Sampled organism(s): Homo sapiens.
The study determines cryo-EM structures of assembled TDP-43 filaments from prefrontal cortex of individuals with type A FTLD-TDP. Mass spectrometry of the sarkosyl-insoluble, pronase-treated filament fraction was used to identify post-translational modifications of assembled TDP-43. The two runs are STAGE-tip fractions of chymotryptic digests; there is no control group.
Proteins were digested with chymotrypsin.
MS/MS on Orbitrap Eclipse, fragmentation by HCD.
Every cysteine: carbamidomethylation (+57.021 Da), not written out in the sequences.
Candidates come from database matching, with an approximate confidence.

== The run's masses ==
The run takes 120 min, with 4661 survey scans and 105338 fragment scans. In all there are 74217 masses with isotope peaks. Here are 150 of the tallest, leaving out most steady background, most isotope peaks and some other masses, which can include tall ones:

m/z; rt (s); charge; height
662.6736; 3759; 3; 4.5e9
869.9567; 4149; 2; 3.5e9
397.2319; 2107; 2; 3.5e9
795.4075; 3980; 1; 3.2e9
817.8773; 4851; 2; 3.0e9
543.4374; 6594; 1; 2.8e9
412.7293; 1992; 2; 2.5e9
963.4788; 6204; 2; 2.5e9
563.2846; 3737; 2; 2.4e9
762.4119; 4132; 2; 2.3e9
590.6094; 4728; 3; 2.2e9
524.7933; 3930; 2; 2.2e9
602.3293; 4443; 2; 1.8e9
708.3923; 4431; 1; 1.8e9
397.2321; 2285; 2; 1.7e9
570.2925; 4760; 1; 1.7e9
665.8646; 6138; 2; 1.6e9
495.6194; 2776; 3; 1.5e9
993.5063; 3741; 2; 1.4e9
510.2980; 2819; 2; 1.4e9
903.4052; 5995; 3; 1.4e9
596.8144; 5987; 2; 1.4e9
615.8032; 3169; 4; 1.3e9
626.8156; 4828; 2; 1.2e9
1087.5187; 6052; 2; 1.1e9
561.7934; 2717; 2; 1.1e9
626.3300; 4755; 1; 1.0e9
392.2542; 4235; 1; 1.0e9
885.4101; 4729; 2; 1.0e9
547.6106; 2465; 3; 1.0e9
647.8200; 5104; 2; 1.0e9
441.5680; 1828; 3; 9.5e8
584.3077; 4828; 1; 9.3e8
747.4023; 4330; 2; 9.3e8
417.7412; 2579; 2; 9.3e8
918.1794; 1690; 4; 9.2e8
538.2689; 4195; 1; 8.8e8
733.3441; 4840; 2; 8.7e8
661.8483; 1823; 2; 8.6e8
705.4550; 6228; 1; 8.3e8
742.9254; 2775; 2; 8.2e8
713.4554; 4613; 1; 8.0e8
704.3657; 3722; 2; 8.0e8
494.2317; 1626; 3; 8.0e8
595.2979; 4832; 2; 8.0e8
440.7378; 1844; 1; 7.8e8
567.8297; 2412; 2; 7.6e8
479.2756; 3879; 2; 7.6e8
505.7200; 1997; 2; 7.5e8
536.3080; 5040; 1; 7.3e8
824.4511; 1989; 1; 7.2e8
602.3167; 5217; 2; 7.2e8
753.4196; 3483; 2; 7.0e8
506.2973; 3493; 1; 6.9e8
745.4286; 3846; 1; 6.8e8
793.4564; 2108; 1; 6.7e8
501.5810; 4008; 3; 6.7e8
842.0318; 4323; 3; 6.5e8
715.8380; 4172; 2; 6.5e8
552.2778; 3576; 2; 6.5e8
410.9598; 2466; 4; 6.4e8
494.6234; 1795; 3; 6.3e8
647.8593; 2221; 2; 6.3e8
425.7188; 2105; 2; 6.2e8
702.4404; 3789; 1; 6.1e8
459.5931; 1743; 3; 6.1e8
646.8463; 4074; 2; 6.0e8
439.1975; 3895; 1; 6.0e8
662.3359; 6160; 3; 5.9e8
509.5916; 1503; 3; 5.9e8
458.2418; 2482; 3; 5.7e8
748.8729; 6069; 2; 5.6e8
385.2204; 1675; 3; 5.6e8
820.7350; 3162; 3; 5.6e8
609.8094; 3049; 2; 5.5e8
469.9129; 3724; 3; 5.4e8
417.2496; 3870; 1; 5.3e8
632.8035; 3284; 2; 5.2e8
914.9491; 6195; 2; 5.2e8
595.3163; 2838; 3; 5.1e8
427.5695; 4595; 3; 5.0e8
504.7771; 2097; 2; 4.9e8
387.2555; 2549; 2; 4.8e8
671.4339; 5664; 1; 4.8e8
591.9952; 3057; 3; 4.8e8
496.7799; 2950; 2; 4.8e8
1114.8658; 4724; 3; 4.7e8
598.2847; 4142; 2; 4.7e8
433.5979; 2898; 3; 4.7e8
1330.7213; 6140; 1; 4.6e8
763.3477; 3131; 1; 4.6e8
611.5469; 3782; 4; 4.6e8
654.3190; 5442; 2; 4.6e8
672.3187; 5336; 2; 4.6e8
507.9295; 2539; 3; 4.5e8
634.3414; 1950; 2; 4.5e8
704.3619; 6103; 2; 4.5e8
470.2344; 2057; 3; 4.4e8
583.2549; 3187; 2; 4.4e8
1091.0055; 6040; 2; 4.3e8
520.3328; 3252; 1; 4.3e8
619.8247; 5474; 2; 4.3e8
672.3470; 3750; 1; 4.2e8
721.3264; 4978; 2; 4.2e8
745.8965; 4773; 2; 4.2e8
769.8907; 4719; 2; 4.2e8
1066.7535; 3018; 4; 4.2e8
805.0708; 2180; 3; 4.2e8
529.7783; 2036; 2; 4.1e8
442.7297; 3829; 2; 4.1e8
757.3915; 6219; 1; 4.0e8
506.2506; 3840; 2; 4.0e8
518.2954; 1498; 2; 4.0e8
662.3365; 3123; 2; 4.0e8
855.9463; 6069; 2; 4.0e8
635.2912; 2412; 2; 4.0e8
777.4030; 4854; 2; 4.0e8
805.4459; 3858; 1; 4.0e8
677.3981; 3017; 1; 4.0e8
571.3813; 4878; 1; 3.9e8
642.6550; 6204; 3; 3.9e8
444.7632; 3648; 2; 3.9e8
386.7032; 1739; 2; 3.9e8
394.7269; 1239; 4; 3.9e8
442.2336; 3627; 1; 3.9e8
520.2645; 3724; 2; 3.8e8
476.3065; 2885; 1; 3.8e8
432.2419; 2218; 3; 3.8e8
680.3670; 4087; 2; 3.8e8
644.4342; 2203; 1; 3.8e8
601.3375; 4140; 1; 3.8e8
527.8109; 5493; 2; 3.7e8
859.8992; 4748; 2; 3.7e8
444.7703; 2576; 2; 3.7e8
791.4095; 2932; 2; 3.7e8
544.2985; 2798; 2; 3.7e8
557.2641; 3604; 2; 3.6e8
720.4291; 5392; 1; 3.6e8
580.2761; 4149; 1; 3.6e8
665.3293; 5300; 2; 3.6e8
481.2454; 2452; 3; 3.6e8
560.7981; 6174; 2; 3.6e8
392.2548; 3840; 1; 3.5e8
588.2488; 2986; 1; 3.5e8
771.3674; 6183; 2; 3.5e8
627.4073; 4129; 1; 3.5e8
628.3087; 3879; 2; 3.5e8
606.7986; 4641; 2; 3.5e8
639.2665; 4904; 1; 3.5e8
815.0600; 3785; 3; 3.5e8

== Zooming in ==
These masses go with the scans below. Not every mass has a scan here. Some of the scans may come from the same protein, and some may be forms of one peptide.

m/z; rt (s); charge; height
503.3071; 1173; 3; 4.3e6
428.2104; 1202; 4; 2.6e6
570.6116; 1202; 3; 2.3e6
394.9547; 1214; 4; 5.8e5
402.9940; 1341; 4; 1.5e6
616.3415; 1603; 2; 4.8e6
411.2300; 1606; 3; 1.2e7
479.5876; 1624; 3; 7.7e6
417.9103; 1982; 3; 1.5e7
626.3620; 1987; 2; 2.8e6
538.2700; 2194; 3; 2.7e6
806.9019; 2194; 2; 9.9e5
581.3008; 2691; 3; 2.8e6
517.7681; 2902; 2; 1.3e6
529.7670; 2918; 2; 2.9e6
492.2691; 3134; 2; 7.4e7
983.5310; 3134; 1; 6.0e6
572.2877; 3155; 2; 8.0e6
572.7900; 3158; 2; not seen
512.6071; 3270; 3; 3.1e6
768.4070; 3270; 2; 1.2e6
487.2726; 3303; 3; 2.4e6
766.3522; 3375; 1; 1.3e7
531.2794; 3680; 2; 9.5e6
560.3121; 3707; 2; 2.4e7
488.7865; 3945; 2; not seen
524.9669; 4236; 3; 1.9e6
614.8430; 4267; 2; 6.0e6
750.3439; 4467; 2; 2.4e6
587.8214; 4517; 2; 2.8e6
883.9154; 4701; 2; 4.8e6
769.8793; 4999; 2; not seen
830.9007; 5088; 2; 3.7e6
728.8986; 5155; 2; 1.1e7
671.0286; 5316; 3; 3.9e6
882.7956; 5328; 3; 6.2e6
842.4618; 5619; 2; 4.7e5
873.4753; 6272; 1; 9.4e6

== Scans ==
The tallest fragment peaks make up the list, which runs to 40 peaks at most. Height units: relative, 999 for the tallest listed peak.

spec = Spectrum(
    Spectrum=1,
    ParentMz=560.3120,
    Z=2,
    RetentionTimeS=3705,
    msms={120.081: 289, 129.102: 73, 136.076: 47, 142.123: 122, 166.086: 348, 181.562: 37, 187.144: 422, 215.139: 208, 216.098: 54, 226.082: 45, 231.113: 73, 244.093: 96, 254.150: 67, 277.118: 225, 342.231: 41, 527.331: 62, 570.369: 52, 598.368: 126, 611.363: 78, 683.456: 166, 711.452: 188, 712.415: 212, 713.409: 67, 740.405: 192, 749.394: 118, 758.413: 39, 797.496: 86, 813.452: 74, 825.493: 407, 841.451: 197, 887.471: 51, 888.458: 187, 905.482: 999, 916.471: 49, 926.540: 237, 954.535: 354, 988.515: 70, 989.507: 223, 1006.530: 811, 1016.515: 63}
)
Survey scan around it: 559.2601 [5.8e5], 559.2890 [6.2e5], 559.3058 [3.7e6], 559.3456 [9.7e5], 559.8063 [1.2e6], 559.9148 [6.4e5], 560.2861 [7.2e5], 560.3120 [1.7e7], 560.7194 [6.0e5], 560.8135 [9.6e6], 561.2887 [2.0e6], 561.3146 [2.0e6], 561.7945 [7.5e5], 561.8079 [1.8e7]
Interpretation: ITGVRAINEF, 99%
Annotation: 905.482 (y8) | 1006.530 (y9) | 187.144 (a2) | 825.493 (b8) | 954.535 (b9) | 166.086 (y1) | 120.081 (immonium F) | 926.540 (a9) | 277.118 (y2-H2O) | 989.507 (y9-NH3) | 215.139 (b2) | 711.452 (b7) | 888.458 (y8-NH3) | 683.456 (a7) | 598.368 (b6) | 749.394 (y6) | 244.093 (int. NE) | 797.496 (a8) | 988.515 (y9-H2O) | 254.150 (b3-H2O) | 527.331 (b5) | 216.098 (int. NE-CO) | 570.369 (a6) | 887.471 (y8-H2O) | 226.082 (int. NE-H2O)

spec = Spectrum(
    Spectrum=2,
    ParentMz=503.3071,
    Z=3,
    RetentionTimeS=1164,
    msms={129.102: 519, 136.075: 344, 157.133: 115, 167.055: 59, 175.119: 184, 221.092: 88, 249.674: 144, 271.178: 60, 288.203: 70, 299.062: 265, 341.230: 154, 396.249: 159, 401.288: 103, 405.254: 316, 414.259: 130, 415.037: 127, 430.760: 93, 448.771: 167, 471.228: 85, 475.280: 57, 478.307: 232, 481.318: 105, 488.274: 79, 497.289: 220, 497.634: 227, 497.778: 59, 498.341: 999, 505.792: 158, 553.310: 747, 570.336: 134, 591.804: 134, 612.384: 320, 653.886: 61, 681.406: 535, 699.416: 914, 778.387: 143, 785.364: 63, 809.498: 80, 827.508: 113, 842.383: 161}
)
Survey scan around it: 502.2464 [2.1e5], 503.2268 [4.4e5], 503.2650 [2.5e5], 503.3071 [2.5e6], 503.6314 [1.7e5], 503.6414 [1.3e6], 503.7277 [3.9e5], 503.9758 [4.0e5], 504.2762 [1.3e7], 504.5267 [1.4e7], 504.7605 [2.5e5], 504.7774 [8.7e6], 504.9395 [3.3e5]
Interpretation: AIRPDKKSNPIIR, 99%
Annotation: 498.341 (y4) | 699.416 (y6) | 553.310 (b5) | 681.406 (b6) | 612.384 (y5) | 405.254 (b7^2+) | 478.307 (y8^2+) | 497.634 (precursor-NH3^3+) | 175.119 (y1) | 448.771 (b8^2+) | 396.249 (b7-H2O^2+) | 505.792 (b9^2+) | 341.230 (b3) | 249.674 (y4^2+) | 414.259 (y7^2+) | 157.133 (a2) | 827.508 (y7) | 481.318 (y4-NH3) | 401.288 (y3) | 809.498 (b7) | 288.203 (y2) | 653.886 (y11-NH3^2+) | 271.178 (y2-NH3)

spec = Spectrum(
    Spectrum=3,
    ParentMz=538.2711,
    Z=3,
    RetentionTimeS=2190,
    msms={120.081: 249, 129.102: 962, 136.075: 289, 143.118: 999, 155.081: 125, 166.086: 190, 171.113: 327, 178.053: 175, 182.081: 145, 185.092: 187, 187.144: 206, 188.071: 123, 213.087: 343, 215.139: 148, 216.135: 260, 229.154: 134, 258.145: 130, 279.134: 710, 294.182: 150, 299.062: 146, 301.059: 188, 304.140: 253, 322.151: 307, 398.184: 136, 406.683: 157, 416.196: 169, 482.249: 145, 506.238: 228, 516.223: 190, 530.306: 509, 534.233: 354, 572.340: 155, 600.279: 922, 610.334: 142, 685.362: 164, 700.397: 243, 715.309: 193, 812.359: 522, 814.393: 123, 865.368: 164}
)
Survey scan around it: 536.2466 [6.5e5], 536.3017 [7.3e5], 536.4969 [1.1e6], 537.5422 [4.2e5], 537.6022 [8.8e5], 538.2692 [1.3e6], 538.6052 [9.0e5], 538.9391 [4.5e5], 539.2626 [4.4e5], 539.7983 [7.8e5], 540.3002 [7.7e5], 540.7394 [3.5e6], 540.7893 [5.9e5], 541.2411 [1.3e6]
Interpretation: GISKSVQTPDPSHPY, 99%
Annotation: 143.118 (a2) | 600.279 (y5) | 279.134 (y2) | 812.359 (y7) | 534.233 (int. PDPSH) | 213.087 (int. PD) | 171.113 (b2) | 322.151 (int. PSH) | 136.075 (immonium Y) | 216.135 (int. SK) | 304.140 (int. PSH-H2O) | 700.397 (b7) | 715.309 (y6) | 185.092 (int. PS) | 416.196 (y3) | 406.683 (y7^2+) | 572.340 (b6) | 182.081 (y1) | 398.184 (y3-H2O) | 258.145 (b3)

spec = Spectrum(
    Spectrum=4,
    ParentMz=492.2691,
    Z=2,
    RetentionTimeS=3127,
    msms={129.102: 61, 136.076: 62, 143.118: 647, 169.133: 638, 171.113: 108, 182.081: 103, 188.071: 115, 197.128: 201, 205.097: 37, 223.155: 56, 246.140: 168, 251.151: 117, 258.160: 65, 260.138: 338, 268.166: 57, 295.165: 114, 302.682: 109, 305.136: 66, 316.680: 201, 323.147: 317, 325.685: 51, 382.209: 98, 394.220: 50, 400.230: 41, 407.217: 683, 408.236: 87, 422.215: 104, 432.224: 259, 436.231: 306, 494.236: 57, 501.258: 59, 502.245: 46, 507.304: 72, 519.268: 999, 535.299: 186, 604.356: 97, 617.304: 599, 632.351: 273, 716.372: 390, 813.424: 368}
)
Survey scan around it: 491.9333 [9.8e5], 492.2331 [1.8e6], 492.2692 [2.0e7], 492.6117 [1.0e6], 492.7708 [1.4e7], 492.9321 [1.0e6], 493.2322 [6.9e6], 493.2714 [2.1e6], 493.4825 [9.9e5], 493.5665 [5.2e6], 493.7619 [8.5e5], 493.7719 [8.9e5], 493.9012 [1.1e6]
Interpretation: GLPVGQHIY, 99%
Annotation: 519.268 (int. PVGQH) | 407.217 (y7^2+) | 143.118 (a2) | 169.133 (int. PV-CO) | 617.304 (y5) | 716.372 (y6) | 813.424 (y7) | 323.147 (int. GQH) | 436.231 (int. GQHI) | 632.351 (int. PVGQHI) | 432.224 (y3) | 197.128 (int. PV) | 251.151 (int. HI) | 295.165 (y2) | 171.113 (b2) | 422.215 (int. VGQH) | 182.081 (y1) | 382.209 (int. PVGQ) | 136.076 (immonium Y) | 268.166 (b3) | 223.155 (int. HI-CO)

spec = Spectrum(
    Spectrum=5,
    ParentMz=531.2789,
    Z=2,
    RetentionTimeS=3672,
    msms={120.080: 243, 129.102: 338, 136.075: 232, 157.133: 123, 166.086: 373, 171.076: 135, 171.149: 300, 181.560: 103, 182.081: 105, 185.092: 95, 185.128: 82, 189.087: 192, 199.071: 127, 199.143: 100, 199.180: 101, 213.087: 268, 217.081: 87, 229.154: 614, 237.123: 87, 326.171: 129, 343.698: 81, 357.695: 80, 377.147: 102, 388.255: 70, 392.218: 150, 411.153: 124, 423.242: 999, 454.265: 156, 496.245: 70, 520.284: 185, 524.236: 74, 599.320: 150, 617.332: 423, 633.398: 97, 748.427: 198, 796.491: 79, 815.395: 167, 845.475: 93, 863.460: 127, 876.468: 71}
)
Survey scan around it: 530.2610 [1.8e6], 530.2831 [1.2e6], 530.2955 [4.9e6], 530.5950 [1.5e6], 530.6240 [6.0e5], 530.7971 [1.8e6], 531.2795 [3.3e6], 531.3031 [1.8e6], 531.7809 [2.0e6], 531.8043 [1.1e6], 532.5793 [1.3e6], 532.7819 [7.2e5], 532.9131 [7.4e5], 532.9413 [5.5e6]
Interpretation: ESPDIKYPL, 99%
Annotation: 423.242 (y7^2+) | 229.154 (y2) | 617.332 (int. PDIKY) | 213.087 (int. PD) | 136.075 (immonium Y) | 748.427 (y6) | 189.087 (a2) | 815.395 (b7-H2O) | 454.265 (int. PDIK) | 392.218 (y3) | 326.171 (int. PDI) | 199.071 (b2-H2O) | 411.153 (b4-H2O) | 633.398 (y5) | 185.092 (int. SP) | 845.475 (y7) | 217.081 (b2) | 524.236 (b5-H2O)

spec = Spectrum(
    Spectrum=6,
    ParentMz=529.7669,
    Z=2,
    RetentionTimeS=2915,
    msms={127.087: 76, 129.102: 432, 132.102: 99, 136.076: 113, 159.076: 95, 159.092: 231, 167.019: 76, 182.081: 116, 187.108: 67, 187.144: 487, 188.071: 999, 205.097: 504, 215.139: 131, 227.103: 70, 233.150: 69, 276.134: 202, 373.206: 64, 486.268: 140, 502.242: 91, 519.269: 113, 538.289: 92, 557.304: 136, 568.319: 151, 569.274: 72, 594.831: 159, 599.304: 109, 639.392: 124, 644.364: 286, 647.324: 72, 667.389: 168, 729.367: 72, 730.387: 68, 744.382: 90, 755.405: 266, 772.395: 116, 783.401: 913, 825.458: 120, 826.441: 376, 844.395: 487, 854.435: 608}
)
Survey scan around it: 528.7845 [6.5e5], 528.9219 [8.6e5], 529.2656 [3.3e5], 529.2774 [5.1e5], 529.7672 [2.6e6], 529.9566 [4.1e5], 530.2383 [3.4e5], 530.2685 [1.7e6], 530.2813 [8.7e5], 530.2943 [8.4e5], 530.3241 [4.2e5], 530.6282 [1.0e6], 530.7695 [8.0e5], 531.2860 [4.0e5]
Interpretation: TLDRAPEAW, 99%
Annotation: 783.401 (b7) | 854.435 (b8) | 205.097 (y1) | 844.395 (y7) | 187.144 (a2) | 826.441 (a8) | 755.405 (a7) | 159.092 (immonium W) | 276.134 (y2) | 486.268 (b4) | 557.304 (b5) | 215.139 (b2) | 729.367 (y6) | 227.103 (int. PE)

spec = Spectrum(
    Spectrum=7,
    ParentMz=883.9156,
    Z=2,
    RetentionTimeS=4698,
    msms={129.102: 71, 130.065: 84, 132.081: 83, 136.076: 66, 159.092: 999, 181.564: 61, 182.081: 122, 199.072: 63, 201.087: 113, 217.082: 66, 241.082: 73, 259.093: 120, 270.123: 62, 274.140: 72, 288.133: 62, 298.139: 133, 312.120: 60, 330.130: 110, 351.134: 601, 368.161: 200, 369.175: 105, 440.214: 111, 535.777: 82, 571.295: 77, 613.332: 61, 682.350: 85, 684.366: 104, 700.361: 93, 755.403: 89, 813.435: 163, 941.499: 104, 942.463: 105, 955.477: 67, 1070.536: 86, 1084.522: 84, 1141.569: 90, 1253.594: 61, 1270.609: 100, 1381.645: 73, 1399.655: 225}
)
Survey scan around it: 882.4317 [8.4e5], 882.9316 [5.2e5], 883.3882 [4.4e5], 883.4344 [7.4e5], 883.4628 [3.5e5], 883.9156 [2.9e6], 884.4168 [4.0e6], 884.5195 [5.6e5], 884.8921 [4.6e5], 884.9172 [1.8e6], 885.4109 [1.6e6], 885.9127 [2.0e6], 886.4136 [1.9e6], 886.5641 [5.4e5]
Interpretation: ESVAAKNLQEAEEWY, 99%
Annotation: 159.092 (immonium W) | 1399.655 (b13) | 368.161 (y2) | 813.435 (b8) | 298.139 (b3-H2O) | 182.081 (y1) | 259.093 (int. EE) | 201.087 (int. EA) | 440.214 (b5-H2O) | 330.130 (int. EAE) | 369.175 (b4-H2O) | 941.499 (b9) | 1270.609 (b12) | 700.361 (b7) | 1141.569 (b11) | 1070.536 (b10) | 682.350 (b7-H2O) | 535.777 (b10^2+) | 571.295 (b11^2+) | 241.082 (int. EE-H2O) | 1381.645 (b13-H2O) | 136.076 (immonium Y) | 217.082 (b2) | 199.072 (b2-H2O) | 1253.594 (b12-NH3) | 312.120 (int. EAE-H2O)

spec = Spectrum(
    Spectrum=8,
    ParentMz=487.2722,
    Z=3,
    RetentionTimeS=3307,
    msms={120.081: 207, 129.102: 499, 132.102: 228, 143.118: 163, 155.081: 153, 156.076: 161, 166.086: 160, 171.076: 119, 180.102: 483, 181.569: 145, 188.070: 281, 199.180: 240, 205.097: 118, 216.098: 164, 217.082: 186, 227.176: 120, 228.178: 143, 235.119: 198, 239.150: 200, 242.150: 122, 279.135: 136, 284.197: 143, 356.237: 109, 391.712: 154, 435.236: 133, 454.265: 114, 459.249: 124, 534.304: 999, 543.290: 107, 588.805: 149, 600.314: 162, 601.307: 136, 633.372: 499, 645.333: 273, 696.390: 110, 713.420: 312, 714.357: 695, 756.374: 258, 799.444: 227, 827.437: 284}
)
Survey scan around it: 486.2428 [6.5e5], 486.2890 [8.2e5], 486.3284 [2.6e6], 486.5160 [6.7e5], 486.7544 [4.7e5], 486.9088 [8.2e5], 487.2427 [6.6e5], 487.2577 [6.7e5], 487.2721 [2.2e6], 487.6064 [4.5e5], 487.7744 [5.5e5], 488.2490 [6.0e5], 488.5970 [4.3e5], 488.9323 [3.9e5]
Interpretation: SARIDGNLVVRPY, 99%
Annotation: 534.304 (y4) | 714.357 (b7) | 633.372 (y5) | 827.437 (b8) | 799.444 (a8) | 600.314 (b6) | 279.135 (y2) | 435.236 (y3) | 543.290 (b5)

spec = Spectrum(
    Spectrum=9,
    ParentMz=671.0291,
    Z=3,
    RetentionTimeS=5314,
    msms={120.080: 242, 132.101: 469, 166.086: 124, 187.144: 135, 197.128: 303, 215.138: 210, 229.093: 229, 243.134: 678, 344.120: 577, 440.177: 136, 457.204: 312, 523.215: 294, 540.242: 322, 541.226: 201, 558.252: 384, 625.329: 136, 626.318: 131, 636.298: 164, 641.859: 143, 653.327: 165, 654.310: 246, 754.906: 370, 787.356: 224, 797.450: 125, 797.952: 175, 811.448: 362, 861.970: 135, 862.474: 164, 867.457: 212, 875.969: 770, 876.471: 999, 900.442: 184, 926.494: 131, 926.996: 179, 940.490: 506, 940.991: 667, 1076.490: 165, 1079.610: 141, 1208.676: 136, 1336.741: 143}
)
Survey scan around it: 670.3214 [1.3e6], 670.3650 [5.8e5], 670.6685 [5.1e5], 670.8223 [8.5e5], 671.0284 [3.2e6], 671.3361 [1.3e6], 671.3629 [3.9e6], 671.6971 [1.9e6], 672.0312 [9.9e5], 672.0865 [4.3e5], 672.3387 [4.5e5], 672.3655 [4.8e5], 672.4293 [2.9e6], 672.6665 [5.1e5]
Interpretation: ANQTEKDILLRPELEEL, 90%
Annotation: 876.471 (b15^2+ M+1) | 875.969 (b15^2+) | 243.134 (y2-H2O) | 940.991 (b16^2+ M+1) | 940.490 (b16^2+) | 132.101 (y1) | 754.906 (b13^2+) | 811.448 (b14^2+) | 787.356 (b7) | 867.457 (y7-H2O) | 900.442 (b8) | 641.859 (b11^2+)

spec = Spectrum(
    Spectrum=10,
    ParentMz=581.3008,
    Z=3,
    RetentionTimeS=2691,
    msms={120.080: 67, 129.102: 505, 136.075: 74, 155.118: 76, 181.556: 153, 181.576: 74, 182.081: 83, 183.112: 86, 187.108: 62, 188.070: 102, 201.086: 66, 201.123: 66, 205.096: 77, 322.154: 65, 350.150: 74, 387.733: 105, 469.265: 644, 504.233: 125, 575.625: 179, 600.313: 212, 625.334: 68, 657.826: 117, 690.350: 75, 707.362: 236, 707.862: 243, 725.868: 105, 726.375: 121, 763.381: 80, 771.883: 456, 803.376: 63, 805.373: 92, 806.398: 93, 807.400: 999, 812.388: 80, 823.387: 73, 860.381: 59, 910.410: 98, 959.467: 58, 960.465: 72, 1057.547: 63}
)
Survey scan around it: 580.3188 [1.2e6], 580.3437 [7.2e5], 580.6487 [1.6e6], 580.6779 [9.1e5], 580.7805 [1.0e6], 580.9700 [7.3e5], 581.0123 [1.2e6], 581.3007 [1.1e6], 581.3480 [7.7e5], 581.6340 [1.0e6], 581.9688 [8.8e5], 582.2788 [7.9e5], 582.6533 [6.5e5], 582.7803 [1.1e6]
Interpretation: KAEVDFDGRVVTRSY, 99%
Annotation: 807.400 (y14^2+) | 469.265 (y8^2+) | 771.883 (y13^2+) | 707.862 (y12^2+ M+1) | 707.362 (y12^2+) | 600.313 (y10^2+) | 575.625 (precursor-NH3^3+) | 657.826 (y11^2+) | 805.373 (b7) | 183.112 (b2-NH3) | 182.081 (y1) | 690.350 (b6) | 136.075 (immonium Y) | 625.334 (y5) | 120.080 (immonium F) | 201.123 (int. VT) | 201.086 (int. AE)

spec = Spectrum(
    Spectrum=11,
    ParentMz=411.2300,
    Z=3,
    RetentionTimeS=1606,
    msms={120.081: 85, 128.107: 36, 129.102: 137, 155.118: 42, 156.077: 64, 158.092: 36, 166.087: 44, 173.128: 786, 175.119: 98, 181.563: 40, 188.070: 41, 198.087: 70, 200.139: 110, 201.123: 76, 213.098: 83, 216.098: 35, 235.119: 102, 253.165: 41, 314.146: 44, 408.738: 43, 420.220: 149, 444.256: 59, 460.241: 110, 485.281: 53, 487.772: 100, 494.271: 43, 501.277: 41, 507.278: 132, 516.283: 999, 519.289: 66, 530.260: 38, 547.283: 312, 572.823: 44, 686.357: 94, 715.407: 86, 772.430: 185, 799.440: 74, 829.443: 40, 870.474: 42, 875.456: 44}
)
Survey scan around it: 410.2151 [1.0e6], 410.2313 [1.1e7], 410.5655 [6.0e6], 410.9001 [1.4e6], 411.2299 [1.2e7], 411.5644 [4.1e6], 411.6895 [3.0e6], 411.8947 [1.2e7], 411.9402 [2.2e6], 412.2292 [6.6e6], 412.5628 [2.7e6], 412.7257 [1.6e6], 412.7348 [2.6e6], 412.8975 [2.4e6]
Interpretation: SLGSALRPSTSR, 99%
Annotation: 516.283 (y10^2+) | 173.128 (a2) | 547.283 (y5) | 507.278 (y10-H2O^2+) | 487.772 (y9^2+) | 175.119 (y1) | 686.357 (y6-NH3) | 201.123 (b2) | 799.440 (y7-NH3) | 198.087 (int. GSA-H2O) | 444.256 (y8^2+) | 572.823 (y11^2+) | 408.738 (y7^2+) | 870.474 (y8-NH3) | 530.260 (y5-NH3) | 158.092 (y1-NH3) | 216.098 (int. GSA)

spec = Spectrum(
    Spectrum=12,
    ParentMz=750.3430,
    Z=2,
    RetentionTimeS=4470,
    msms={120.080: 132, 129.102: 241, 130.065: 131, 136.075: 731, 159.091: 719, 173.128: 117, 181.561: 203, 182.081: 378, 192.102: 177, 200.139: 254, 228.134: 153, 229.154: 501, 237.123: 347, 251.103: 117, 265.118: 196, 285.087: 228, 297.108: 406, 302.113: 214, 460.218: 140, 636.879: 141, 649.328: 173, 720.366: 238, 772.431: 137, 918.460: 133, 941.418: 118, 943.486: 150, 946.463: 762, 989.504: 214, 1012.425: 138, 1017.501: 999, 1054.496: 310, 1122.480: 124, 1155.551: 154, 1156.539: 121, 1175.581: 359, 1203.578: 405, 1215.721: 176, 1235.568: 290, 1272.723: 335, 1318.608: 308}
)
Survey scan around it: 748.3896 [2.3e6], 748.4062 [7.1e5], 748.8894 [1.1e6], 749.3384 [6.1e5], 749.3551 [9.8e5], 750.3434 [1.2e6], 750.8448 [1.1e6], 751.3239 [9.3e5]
Interpretation: YTLDRAPEAWDY, 99%
Annotation: 1017.501 (b9) | 946.463 (b8) | 136.075 (immonium Y) | 159.091 (immonium W) | 297.108 (y2) | 1203.578 (b10) | 182.081 (y1) | 1175.581 (a10) | 237.123 (a2) | 1318.608 (b11) | 1235.568 (y10) | 720.366 (b6) | 302.113 (int. WD) | 989.504 (a9) | 265.118 (b2) | 649.328 (b5) | 1122.480 (y9)

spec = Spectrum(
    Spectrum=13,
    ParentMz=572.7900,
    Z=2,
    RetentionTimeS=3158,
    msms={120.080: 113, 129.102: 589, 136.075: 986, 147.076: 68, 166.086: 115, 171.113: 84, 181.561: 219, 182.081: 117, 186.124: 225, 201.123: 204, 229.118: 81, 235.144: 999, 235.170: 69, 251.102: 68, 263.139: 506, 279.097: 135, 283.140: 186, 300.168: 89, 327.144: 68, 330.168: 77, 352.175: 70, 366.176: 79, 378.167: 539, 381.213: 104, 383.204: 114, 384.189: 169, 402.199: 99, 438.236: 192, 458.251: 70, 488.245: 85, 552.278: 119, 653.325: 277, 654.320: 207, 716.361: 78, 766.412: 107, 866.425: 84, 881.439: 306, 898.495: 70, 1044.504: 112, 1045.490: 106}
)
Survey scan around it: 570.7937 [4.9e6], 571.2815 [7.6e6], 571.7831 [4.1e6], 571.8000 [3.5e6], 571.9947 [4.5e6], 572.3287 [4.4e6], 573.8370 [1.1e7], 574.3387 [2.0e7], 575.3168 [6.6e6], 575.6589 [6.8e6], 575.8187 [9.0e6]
Interpretation: VYDITNGKSF via the M+1 peak, 99%
Annotation: 235.144 (a2) | 136.075 (immonium Y) | 378.167 (b3) | 263.139 (b2) | 881.439 (y8) | 653.325 (y6) | 186.124 (int. GK) | 201.123 (int. DI-CO) | 438.236 (y4) | 279.097 (int. YD) | 552.278 (y5) | 166.086 (y1) | 120.080 (immonium F) | 1044.504 (y9) | 766.412 (y7) | 381.213 (y3) | 300.168 (int. NGK) | 229.118 (int. DI) | 330.168 (int. DIT) | 251.102 (int. YD-CO)

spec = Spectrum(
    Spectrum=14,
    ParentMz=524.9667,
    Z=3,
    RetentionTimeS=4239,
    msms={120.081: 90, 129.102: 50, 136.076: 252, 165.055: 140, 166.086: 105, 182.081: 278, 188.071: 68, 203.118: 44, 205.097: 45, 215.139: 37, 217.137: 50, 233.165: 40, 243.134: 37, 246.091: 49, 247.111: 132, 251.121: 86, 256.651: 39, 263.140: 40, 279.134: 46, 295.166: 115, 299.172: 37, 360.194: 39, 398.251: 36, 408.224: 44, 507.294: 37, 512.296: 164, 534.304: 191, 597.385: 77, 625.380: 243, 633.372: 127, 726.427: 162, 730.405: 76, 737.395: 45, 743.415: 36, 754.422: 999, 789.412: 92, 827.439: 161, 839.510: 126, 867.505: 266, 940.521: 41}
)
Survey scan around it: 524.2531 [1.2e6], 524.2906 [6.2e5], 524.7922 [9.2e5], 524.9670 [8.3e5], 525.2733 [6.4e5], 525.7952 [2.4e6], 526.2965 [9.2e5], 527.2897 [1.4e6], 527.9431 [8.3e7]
Against scan 8, the neutral mass is about 113.08 Da heavier. Shared peaks include that scan's y2, y4 and y5. Moved by the same mass: scan 8's b7 to 827.439 (b8 here), b8 to 940.521 (b9 here).
Interpretation: LSARIDGNLVVRPY, 90%
Annotation: 182.081 (y1) | 136.076 (immonium Y) | 534.304 (y4) | 827.439 (b8) | 633.372 (y5) | 730.405 (y13^2+) | 279.134 (y2) | 940.521 (b9)

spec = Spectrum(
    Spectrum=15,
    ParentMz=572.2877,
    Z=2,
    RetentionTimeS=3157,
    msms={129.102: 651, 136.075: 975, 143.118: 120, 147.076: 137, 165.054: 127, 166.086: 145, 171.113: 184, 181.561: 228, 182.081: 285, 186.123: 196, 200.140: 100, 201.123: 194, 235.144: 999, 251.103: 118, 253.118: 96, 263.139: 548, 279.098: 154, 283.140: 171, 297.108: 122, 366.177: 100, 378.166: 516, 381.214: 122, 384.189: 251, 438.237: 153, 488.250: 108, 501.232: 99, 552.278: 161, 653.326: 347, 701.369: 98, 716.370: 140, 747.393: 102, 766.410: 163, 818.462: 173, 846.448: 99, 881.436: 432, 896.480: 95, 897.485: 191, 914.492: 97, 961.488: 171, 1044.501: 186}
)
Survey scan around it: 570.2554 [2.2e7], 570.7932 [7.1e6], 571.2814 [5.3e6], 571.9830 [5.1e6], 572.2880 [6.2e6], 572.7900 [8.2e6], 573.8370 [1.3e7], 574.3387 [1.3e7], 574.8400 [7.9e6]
Interpretation: VYDITNGKSF, 99%
Annotation: 235.144 (a2) | 136.075 (immonium Y) | 263.139 (b2) | 378.166 (b3) | 881.436 (y8) | 653.326 (y6) | 186.123 (int. GK) | 1044.501 (y9) | 766.410 (y7) | 552.278 (y5) | 279.098 (int. YD) | 438.237 (y4) | 166.086 (y1) | 381.214 (y3) | 251.103 (int. YD-CO) | 253.118 (y2)

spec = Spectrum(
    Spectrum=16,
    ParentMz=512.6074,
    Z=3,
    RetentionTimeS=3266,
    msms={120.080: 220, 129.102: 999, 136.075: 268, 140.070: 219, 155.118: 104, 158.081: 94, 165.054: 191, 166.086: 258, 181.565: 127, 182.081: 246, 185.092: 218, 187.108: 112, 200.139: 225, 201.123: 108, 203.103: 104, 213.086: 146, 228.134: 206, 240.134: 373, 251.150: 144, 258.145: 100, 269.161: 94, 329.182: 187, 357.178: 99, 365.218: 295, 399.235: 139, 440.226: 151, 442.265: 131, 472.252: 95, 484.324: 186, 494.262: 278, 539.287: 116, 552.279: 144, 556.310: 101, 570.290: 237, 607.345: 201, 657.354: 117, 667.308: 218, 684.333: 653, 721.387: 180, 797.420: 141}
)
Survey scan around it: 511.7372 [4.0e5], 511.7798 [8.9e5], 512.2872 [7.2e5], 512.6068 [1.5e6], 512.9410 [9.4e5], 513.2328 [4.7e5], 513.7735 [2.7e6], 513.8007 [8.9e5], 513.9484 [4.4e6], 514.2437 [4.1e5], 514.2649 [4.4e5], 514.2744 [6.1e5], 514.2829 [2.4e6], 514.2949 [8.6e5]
Interpretation: ETSAKANINIEKAF, 90%
Annotation: 684.333 (b7-H2O) | 365.218 (y3) | 494.262 (y4) | 166.086 (y1) | 570.290 (b6-H2O) | 120.080 (immonium F) | 607.345 (y5) | 329.182 (int. EKA) | 721.387 (y6) | 213.086 (b2-H2O) | 797.420 (b8-H2O) | 442.265 (int. IEKA) | 203.103 (a2) | 357.178 (int. NIE)

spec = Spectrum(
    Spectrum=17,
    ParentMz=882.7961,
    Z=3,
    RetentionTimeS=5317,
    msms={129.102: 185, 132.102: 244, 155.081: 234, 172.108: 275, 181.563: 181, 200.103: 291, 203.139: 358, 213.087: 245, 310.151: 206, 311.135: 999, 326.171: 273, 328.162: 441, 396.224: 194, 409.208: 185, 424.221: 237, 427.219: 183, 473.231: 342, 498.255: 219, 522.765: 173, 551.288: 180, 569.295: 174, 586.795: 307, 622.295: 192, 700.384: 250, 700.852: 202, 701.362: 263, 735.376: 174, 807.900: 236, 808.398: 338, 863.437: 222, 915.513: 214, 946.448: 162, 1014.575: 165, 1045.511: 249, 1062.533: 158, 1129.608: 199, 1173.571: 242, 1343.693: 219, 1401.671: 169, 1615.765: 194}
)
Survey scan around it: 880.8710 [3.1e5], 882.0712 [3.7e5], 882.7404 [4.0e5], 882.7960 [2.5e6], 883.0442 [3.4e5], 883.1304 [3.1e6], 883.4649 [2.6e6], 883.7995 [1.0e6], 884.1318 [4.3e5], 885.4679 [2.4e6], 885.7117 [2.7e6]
Interpretation: QAQIQEQHVQIDVDVSKPDLTAAL, 90%
Annotation: 311.135 (b3-NH3) | 328.162 (b3) | 203.139 (y2) | 473.231 (b8-H2O^2+) | 808.398 (b7-H2O) | 586.795 (b10-H2O^2+) | 200.103 (b2) | 172.108 (a2) | 326.171 (int. PDL) | 700.384 (y7) | 1045.511 (b9-NH3) | 213.087 (int. PD) | 132.102 (y1) | 1173.571 (b10-NH3) | 424.221 (b4-NH3) | 807.900 (b14-H2O^2+) | 1343.693 (y13) | 498.255 (int. PDLTA) | 915.513 (y9) | 310.151 (b3-H2O) | 700.852 (b12-H2O^2+) | 1129.608 (y11) | 1615.765 (b14-NH3) | 427.219 (int. PDLT) | 551.288 (b5-H2O) | 569.295 (b5) | 522.765 (b9-H2O^2+) | 1401.671 (b12-NH3) | 1014.575 (y10) | 946.448 (b8-NH3) | 1062.533 (b9)

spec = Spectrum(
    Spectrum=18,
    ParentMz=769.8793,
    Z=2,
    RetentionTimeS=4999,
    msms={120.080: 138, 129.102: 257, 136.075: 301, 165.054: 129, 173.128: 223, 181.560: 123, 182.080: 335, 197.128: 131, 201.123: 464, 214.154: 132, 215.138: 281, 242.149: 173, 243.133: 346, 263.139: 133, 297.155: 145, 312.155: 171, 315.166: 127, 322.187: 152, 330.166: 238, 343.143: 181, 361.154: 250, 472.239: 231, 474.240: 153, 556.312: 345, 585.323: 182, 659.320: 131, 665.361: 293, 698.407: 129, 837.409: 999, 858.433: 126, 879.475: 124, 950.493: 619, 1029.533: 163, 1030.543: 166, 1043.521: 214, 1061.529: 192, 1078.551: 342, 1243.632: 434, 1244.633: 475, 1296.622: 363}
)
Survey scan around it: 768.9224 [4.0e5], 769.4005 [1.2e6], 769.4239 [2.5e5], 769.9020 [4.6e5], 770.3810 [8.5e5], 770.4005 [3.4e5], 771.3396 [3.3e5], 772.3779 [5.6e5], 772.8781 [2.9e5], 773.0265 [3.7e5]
Interpretation: LESMQIGDTIEFR, 99%
Annotation: 837.409 (y7) | 950.493 (y8) | 1296.622 (y11) | 243.133 (b2) | 1078.551 (y9) | 665.361 (y5) | 215.138 (a2) | 330.166 (b3) | 1061.529 (y9-NH3) | 242.149 (int. QI) | 312.155 (b3-H2O) | 322.187 (y2) | 120.080 (immonium F) | 214.154 (int. QI-CO)

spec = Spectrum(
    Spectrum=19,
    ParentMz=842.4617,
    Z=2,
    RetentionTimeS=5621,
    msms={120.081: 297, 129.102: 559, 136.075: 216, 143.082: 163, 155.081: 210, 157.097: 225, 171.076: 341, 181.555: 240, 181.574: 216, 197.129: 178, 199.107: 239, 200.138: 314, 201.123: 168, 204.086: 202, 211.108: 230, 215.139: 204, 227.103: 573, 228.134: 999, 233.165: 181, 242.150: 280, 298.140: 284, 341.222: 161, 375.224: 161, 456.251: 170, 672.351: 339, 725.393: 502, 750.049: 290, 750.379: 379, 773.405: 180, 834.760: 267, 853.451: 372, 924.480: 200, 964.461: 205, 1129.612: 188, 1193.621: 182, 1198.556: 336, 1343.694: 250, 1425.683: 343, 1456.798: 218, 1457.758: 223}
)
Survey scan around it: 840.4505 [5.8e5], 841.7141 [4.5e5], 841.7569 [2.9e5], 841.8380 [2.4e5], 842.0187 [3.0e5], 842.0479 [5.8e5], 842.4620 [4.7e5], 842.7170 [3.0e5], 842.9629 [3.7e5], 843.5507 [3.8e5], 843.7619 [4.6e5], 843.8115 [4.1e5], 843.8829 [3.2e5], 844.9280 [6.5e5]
Interpretation: VQIDVDVSKPDLTAAL, 90%
Annotation: 228.134 (b2) | 672.351 (y13^2+) | 200.138 (a2) | 1343.694 (y13) | 211.108 (b2-NH3) | 1456.798 (y14) | 1129.612 (y11) | 456.251 (b4) | 375.224 (y4) | 341.222 (b3)

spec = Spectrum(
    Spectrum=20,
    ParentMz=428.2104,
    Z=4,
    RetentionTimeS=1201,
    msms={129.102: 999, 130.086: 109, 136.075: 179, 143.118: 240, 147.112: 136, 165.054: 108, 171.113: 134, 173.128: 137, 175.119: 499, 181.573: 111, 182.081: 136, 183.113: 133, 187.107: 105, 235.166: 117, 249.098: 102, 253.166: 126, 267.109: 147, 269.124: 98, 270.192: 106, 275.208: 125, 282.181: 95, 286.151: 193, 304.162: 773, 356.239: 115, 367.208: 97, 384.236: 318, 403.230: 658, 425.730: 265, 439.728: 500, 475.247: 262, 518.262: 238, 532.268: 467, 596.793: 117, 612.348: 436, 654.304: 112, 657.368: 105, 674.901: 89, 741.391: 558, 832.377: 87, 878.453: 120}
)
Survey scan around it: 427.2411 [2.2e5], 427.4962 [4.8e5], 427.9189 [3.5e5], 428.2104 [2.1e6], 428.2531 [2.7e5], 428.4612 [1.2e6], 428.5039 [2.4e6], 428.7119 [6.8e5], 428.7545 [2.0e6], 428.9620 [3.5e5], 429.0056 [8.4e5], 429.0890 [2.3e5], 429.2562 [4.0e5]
Interpretation: LRNIDEHANEDVER, 99%
Annotation: 304.162 (y2) | 403.230 (y3) | 741.391 (b6) | 439.728 (b7^2+) | 175.119 (y1) | 532.268 (b9^2+) | 612.348 (b5) | 384.236 (b3) | 475.247 (b8^2+) | 518.262 (y4) | 286.151 (y2-H2O) | 267.109 (int. EH) | 253.166 (b2-NH3) | 878.453 (b7) | 596.793 (b10^2+) | 356.239 (a3) | 654.304 (b11^2+) | 270.192 (b2) | 249.098 (int. EH-H2O) | 367.208 (b3-NH3) | 832.377 (y7)

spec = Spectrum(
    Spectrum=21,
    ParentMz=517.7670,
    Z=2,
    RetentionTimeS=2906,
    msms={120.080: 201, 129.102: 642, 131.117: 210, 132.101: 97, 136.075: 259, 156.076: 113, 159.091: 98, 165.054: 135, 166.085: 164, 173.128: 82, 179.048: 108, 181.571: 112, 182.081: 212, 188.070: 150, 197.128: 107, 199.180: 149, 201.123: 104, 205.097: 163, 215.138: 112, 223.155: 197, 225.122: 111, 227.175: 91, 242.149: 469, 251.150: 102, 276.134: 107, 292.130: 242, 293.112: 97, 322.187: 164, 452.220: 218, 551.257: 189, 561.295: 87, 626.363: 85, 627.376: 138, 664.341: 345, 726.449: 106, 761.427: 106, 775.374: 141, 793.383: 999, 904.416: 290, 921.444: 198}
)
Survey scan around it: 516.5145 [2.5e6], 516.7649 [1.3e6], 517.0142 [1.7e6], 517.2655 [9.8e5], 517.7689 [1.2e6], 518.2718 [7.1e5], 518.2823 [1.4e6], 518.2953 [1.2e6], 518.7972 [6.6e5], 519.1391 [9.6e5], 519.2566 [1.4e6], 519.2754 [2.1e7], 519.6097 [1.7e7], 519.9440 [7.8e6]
Interpretation: LQELNDRF, 99%
Annotation: 793.383 (y6) | 242.149 (b2) | 664.341 (y5) | 904.416 (y7-NH3) | 452.220 (y7-H2O^2+) | 120.080 (immonium F) | 921.444 (y7) | 551.257 (y4) | 322.187 (y2) | 166.085 (y1) | 775.374 (y6-H2O) | 225.122 (b2-NH3) | 276.134 (y4^2+)

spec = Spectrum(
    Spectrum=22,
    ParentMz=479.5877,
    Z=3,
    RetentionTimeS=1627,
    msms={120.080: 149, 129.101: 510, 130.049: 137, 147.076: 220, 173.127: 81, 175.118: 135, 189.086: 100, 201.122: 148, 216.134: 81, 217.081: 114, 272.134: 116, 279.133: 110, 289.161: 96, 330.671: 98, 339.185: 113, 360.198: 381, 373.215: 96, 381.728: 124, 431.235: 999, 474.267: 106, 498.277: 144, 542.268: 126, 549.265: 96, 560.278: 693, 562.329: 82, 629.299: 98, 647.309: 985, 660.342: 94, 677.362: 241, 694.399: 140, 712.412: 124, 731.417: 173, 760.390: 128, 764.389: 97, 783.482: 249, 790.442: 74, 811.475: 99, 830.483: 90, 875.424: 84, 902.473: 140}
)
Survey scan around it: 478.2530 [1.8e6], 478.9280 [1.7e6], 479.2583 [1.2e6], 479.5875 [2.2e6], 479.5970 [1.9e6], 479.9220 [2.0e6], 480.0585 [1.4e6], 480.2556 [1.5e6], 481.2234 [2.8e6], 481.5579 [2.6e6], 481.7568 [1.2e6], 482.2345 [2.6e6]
Interpretation: KSKFADLSEAANR, 99%
Annotation: 431.235 (y4) | 647.309 (y6) | 560.278 (y5) | 360.198 (y3) | 677.362 (b6) | 120.080 (immonium F) | 201.122 (int. LS) | 175.118 (y1) | 760.390 (y7) | 542.268 (y5-H2O) | 272.134 (y2-NH3) | 217.081 (int. SE) | 339.185 (b6^2+) | 474.267 (b4-NH3) | 189.086 (int. SE-CO) | 629.299 (y6-H2O) | 330.671 (b6-NH3^2+) | 289.161 (y2) | 660.342 (b6-NH3) | 875.424 (y8) | 562.329 (b5) | 173.127 (int. LS-CO) | 216.134 (b2) | 790.442 (b7)

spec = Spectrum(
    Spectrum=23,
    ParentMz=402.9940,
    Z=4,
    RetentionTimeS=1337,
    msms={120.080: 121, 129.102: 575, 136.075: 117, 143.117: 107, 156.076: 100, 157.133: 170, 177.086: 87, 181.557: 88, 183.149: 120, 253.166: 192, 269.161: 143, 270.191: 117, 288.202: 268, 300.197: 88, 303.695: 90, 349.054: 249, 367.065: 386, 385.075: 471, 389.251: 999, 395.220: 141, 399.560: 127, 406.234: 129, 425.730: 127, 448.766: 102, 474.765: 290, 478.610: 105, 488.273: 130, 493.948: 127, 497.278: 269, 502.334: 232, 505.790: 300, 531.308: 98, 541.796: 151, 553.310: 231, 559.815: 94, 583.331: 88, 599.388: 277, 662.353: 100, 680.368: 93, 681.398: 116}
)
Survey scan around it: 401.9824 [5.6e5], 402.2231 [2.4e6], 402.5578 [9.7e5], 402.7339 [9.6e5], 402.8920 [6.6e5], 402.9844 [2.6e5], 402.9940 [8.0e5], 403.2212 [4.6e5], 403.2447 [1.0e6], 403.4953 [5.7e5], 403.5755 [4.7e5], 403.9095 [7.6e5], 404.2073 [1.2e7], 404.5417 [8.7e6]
Relative to scan 2, this peptide measures about 101.05 Da heavier. Shared peaks include that scan's b5, b6, b8^2+ and b9^2+. Shifted by that mass, divided by the ion's charge: scan 2's y2 to 389.251 (y3 here), y3 to 502.334 (y4 here), y4 to 599.388 (y5 here), y4^2+ to 300.197 (y5^2+ here).
Interpretation: AIRPDKKSNPIIRT, 90%
Annotation: 389.251 (y3) | 505.790 (b9^2+) | 599.388 (y5) | 497.278 (b9-NH3^2+) | 502.334 (y4) | 553.310 (b5) | 157.133 (a2) | 681.398 (b6) | 448.766 (b8^2+) | 300.197 (y5^2+)

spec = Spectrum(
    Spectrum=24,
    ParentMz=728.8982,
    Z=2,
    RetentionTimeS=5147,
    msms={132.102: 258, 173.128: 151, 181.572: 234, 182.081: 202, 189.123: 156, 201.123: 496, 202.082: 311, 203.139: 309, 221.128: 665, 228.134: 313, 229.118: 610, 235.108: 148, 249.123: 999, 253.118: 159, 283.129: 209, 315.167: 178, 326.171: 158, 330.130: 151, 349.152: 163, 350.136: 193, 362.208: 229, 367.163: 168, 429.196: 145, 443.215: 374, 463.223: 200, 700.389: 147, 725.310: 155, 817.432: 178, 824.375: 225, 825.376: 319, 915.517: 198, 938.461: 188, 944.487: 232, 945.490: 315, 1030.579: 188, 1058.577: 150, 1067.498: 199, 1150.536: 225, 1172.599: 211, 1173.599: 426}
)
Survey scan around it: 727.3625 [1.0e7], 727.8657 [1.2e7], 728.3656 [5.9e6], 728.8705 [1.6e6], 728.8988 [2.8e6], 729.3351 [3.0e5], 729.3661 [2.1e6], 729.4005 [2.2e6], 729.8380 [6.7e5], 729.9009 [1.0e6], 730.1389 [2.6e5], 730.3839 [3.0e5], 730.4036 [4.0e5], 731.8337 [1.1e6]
Against scan 17, this peptide measures about 1189.58 Da lighter. Shared peaks include that scan's y1, y2, y7 and y9.
Interpretation: IDVDVSKPDLTAAL, 90%
Annotation: 229.118 (b2) | 201.123 (a2) | 443.215 (b4) | 203.139 (y2) | 132.102 (y1) | 915.517 (y9) | 326.171 (int. PDL) | 330.130 (int. DVD) | 700.389 (y7) | 429.196 (int. DVDV)

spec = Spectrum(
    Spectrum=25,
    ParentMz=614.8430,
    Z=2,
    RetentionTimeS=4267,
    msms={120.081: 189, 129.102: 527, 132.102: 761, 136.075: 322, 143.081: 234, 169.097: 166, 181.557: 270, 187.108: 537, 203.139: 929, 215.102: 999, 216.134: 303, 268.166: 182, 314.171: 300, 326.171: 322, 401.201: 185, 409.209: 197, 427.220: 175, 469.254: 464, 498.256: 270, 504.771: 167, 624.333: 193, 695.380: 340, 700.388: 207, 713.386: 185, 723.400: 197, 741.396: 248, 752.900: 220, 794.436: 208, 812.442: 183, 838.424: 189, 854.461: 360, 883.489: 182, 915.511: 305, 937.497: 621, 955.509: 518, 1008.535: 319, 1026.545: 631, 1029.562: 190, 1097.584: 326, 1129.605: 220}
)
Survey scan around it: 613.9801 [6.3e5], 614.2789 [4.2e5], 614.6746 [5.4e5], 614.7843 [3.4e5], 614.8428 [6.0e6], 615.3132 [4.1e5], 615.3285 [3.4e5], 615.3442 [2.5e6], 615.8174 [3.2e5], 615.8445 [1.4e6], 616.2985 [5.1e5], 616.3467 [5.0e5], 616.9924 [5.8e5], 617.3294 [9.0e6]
Against scan 24, this peptide measures about 228.11 Da lighter. The peaks in common include that scan's y1, y2, y7 and y9. Shifted by that mass: that scan's b4 to 215.102 (b2 here).
Interpretation: VDVSKPDLTAAL, 99%
Annotation: 215.102 (b2) | 203.139 (y2) | 132.102 (y1) | 1026.545 (b10) | 937.497 (b9-H2O) | 187.108 (a2) | 955.509 (b9) | 469.254 (b9-H2O^2+) | 854.461 (b8) | 1097.584 (b11) | 326.171 (int. PDL) | 1008.535 (b10-H2O) | 915.511 (y9) | 216.134 (int. SK) | 314.171 (b3) | 498.256 (int. PDLTA) | 143.081 (int. AA) | 1129.605 (y11) | 700.388 (y7) | 401.201 (b4) | 427.220 (int. PDLT) | 504.771 (b10-H2O^2+)

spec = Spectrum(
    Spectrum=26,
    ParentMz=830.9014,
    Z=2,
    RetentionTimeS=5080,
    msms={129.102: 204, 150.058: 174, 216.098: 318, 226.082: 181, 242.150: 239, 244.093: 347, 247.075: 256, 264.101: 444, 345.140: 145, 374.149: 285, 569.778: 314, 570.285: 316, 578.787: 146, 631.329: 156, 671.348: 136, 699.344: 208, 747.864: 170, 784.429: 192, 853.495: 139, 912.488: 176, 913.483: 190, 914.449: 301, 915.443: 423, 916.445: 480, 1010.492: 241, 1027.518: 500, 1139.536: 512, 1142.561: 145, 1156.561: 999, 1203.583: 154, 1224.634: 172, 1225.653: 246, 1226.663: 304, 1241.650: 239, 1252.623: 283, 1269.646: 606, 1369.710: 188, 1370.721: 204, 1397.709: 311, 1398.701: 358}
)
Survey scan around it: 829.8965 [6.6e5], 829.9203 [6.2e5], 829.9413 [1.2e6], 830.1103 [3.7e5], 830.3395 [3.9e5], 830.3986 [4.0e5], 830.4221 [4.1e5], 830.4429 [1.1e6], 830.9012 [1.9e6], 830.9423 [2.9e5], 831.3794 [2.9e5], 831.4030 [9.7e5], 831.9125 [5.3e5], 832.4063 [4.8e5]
Interpretation: QDTIGRLQDEIQNM, 99%
Annotation: 1156.561 (b10) | 1269.646 (b11) | 1139.536 (b10-NH3) | 1027.518 (b9) | 264.101 (y2) | 1398.701 (b12 M+1) | 244.093 (b2) | 216.098 (a2) | 570.285 (b10-H2O^2+ M+1) | 569.778 (b10-H2O^2+) | 1397.709 (b12) | 374.149 (y3-H2O) | 1252.623 (b11-NH3) | 247.075 (y2-NH3) | 1010.492 (b9-NH3) | 242.150 (int. LQ) | 1241.650 (a11) | 1370.721 (a12 M+1) | 784.429 (b7) | 913.483 (b8 M+1) | 1369.710 (a12) | 226.082 (b2-H2O) | 912.488 (b8) | 150.058 (y1) | 747.864 (b13-NH3^2+) | 1203.583 (y10) | 578.787 (b10^2+) | 345.140 (b3) | 671.348 (b6)

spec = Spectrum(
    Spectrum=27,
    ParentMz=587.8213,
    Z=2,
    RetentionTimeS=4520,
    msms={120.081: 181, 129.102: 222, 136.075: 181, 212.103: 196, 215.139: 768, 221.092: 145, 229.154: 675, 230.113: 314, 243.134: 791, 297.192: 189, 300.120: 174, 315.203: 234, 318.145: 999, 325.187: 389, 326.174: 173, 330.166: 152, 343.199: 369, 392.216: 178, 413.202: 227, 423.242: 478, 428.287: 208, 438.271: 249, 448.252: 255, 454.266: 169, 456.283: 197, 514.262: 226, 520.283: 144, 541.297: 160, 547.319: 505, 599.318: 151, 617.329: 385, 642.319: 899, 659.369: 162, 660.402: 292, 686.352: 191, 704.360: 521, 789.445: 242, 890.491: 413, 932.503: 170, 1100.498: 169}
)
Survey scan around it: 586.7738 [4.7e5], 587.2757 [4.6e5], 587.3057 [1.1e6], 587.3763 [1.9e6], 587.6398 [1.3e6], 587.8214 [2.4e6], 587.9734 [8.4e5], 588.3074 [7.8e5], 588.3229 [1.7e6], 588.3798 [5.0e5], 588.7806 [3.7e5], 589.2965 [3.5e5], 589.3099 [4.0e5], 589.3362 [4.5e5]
Against scan 5, this peptide measures about 113.08 Da heavier. Shared peaks include that scan's y2, y3 and y7^2+. Shifted by that mass: scan 5's b2 to 330.166 (b3 here).
Interpretation: LESPDIKYPL, 65%; else another sequence or form, 35%
Annotation: 243.134 (b2) | 215.139 (a2) | 229.154 (y2) | 423.242 (y7^2+) | 617.329 (int. PDIKY) | 413.202 (int. SPDI) | 136.075 (immonium Y) | 392.216 (y3) | 300.120 (int. SPD) | 932.503 (y8) | 454.266 (int. PDIK) | 330.166 (b3)

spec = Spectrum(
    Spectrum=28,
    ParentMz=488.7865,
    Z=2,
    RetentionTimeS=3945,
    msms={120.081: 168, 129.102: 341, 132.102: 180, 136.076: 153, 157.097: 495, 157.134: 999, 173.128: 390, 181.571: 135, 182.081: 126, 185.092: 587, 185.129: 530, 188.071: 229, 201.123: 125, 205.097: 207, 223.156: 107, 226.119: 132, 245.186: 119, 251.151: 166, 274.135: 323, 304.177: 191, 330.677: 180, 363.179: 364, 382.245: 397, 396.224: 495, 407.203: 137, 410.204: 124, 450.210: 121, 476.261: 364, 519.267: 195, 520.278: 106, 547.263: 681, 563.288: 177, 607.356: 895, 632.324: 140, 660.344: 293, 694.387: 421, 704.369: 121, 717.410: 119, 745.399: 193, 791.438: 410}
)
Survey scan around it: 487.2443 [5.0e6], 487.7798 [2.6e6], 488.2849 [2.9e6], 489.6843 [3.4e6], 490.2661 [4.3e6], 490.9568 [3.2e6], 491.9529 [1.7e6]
Interpretation: ALPSPQHIL via the M+1 peak, 99%
Annotation: 157.134 (a2) | 607.356 (y5) | 547.263 (int. PSPQH) | 185.129 (b2) | 396.224 (y7^2+) | 694.387 (y6) | 791.438 (y7) | 382.245 (y3) | 476.261 (int. PQHI) | 363.179 (int. PQH) | 660.344 (int. PSPQHI) | 132.102 (y1) | 410.204 (int. PSPQ) | 450.210 (int. SPQH) | 245.186 (y2)

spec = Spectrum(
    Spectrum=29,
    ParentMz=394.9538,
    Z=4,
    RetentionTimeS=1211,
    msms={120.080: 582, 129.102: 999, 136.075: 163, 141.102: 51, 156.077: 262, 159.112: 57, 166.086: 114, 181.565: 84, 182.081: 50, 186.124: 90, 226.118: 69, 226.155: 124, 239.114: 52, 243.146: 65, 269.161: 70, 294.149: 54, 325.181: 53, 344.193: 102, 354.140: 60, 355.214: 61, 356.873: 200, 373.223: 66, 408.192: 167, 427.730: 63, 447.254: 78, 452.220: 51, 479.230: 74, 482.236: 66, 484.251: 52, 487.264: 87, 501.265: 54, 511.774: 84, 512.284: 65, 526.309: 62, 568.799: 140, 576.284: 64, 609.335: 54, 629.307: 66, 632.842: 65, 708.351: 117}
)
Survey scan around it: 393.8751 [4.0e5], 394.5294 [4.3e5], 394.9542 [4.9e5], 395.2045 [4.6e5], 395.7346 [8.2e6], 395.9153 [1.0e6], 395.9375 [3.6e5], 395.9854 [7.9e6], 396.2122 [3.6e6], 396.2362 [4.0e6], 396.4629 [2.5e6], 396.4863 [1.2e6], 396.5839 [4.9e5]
Interpretation: FKDTHPKFPAGGKM[Oxidation], 90%
Annotation: 120.080 (immonium F) | 408.192 (y4) | 708.351 (b6-H2O) | 344.193 (y4-CH4SO) | 479.230 (y5) | 226.118 (int. PAG) | 373.223 (int. PKF) | 629.307 (b5) | 482.236 (int. KDTH) | 512.284 (y6-CH4SO) | 243.146 (int. GGK) | 576.284 (y6) | 427.730 (b7^2+) | 354.140 (int. DTH) | 501.265 (b8^2+) | 294.149 (y2)

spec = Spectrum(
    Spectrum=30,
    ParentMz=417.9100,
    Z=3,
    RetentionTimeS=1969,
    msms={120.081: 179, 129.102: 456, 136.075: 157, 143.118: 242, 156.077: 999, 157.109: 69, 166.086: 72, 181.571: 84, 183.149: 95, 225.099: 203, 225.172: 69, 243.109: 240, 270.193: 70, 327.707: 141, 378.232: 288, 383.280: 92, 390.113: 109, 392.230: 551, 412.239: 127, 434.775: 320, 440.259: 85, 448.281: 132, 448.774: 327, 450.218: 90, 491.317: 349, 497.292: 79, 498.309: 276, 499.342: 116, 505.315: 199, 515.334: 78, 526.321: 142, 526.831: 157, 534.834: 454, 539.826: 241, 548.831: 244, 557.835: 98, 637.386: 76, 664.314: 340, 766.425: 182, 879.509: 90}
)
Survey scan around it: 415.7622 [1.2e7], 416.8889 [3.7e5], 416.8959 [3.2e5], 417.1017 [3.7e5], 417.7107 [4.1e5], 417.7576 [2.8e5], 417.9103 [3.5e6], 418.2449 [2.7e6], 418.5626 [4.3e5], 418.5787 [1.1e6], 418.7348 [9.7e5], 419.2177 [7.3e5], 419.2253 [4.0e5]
Interpretation: RLIDREIISH, 99%
Annotation: 156.077 (y1) | 392.230 (b6^2+) | 448.774 (b7^2+) | 498.309 (b4) | 548.831 (b9^2+) | 539.826 (b9-H2O^2+) | 243.109 (y2) | 225.099 (y2-H2O) | 505.315 (b8^2+) | 766.425 (b6-NH3) | 327.707 (b5^2+) | 412.239 (precursor-NH3^3+) | 383.280 (b3) | 879.509 (b7-NH3) | 440.259 (b7-NH3^2+) | 637.386 (b5-NH3) | 270.193 (b2)

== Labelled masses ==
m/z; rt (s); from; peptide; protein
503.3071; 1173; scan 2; AIRPDKKSNPIIR; CYB5R3
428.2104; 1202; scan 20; LRNIDEHANEDVER; RAB10
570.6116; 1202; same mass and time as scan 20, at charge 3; LRNIDEHANEDVER; RAB10
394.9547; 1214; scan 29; FKDTHPKFPAGGKM[Oxidation]; CYB5R3
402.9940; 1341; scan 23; AIRPDKKSNPIIRT; CYB5R3
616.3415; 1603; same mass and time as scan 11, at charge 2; SLGSALRPSTSR; VIM
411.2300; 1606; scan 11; SLGSALRPSTSR; VIM
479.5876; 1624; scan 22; KSKFADLSEAANR; VIM
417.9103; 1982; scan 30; RLIDREIISH; CYB5R3
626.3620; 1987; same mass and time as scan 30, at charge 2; RLIDREIISH; CYB5R3
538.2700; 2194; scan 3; GISKSVQTPDPSHPY; SLC30A9
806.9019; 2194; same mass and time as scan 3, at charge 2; GISKSVQTPDPSHPY; SLC30A9
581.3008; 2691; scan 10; KAEVDFDGRVVTRSY; SLC30A9
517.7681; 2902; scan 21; LQELNDRF; VIM (or a close relative)
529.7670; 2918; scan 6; TLDRAPEAW; CYB5R3
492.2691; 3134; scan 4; GLPVGQHIY; CYB5R3
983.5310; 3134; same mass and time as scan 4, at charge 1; GLPVGQHIY; CYB5R3
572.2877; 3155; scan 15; VYDITNGKSF; RAB10
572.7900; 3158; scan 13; VYDITNGKSF via the M+1 peak; RAB10
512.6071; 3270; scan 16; ETSAKANINIEKAF; RAB10
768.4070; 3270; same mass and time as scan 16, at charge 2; ETSAKANINIEKAF; RAB10
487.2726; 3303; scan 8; SARIDGNLVVRPY; CYB5R3
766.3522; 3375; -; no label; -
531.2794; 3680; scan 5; ESPDIKYPL; CYB5R3
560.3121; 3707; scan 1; ITGVRAINEF; SLC30A9
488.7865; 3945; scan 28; ALPSPQHIL via the M+1 peak; CYB5R3
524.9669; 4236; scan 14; LSARIDGNLVVRPY; CYB5R3
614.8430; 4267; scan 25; VDVSKPDLTAAL; VIM
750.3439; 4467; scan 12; YTLDRAPEAWDY; CYB5R3
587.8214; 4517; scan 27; LESPDIKYPL (uncertain); CYB5R3, if the peptide is right
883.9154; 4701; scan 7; ESVAAKNLQEAEEWY; VIM
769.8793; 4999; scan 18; LESMQIGDTIEFR; CYB5R3
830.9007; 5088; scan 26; QDTIGRLQDEIQNM; VIM
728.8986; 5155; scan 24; IDVDVSKPDLTAAL; VIM
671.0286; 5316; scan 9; ANQTEKDILLRPELEEL; CYB5R3
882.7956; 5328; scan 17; QAQIQEQHVQIDVDVSKPDLTAAL; VIM
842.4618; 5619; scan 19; VQIDVDVSKPDLTAAL; VIM
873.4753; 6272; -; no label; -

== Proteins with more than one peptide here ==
- Scans 1, 3 and 10: 3 peptides of Proton-coupled zinc antiporter SLC30A9, mitochondrial (SLC30A9, Q6PML9). These scans cover residues 131-140, 286-300 and 491-505 of its 568 residues.
- Scans 2, 4, 5, 6, 8, 9, 12, 14, 18, 23, 28, 29 and 30: 13 peptides of NADH-cytochrome b5 reductase 3 (CYB5R3, P00387). These scans cover residues 37-55, 63-94, 114-127, 131-143, 158-171, 209-225 and 237-248 of its 301 residues. Scan 27 may belong here too.
- Scans 7, 11, 17, 19, 21, 22, 24, 25 and 26: 9 peptides of Vimentin (VIM, P08670). These scans cover residues 39-50, 107-114, 246-269, 277-304 and 359-372 of its 466 residues. 1 of the peptides could also come from a close relative.
- Scans 13, 15, 16 and 20: 3 peptides of Ras-related protein Rab-10 (RAB10, P61026). These scans cover residues 88-97, 104-117 and 150-163 of its 200 residues.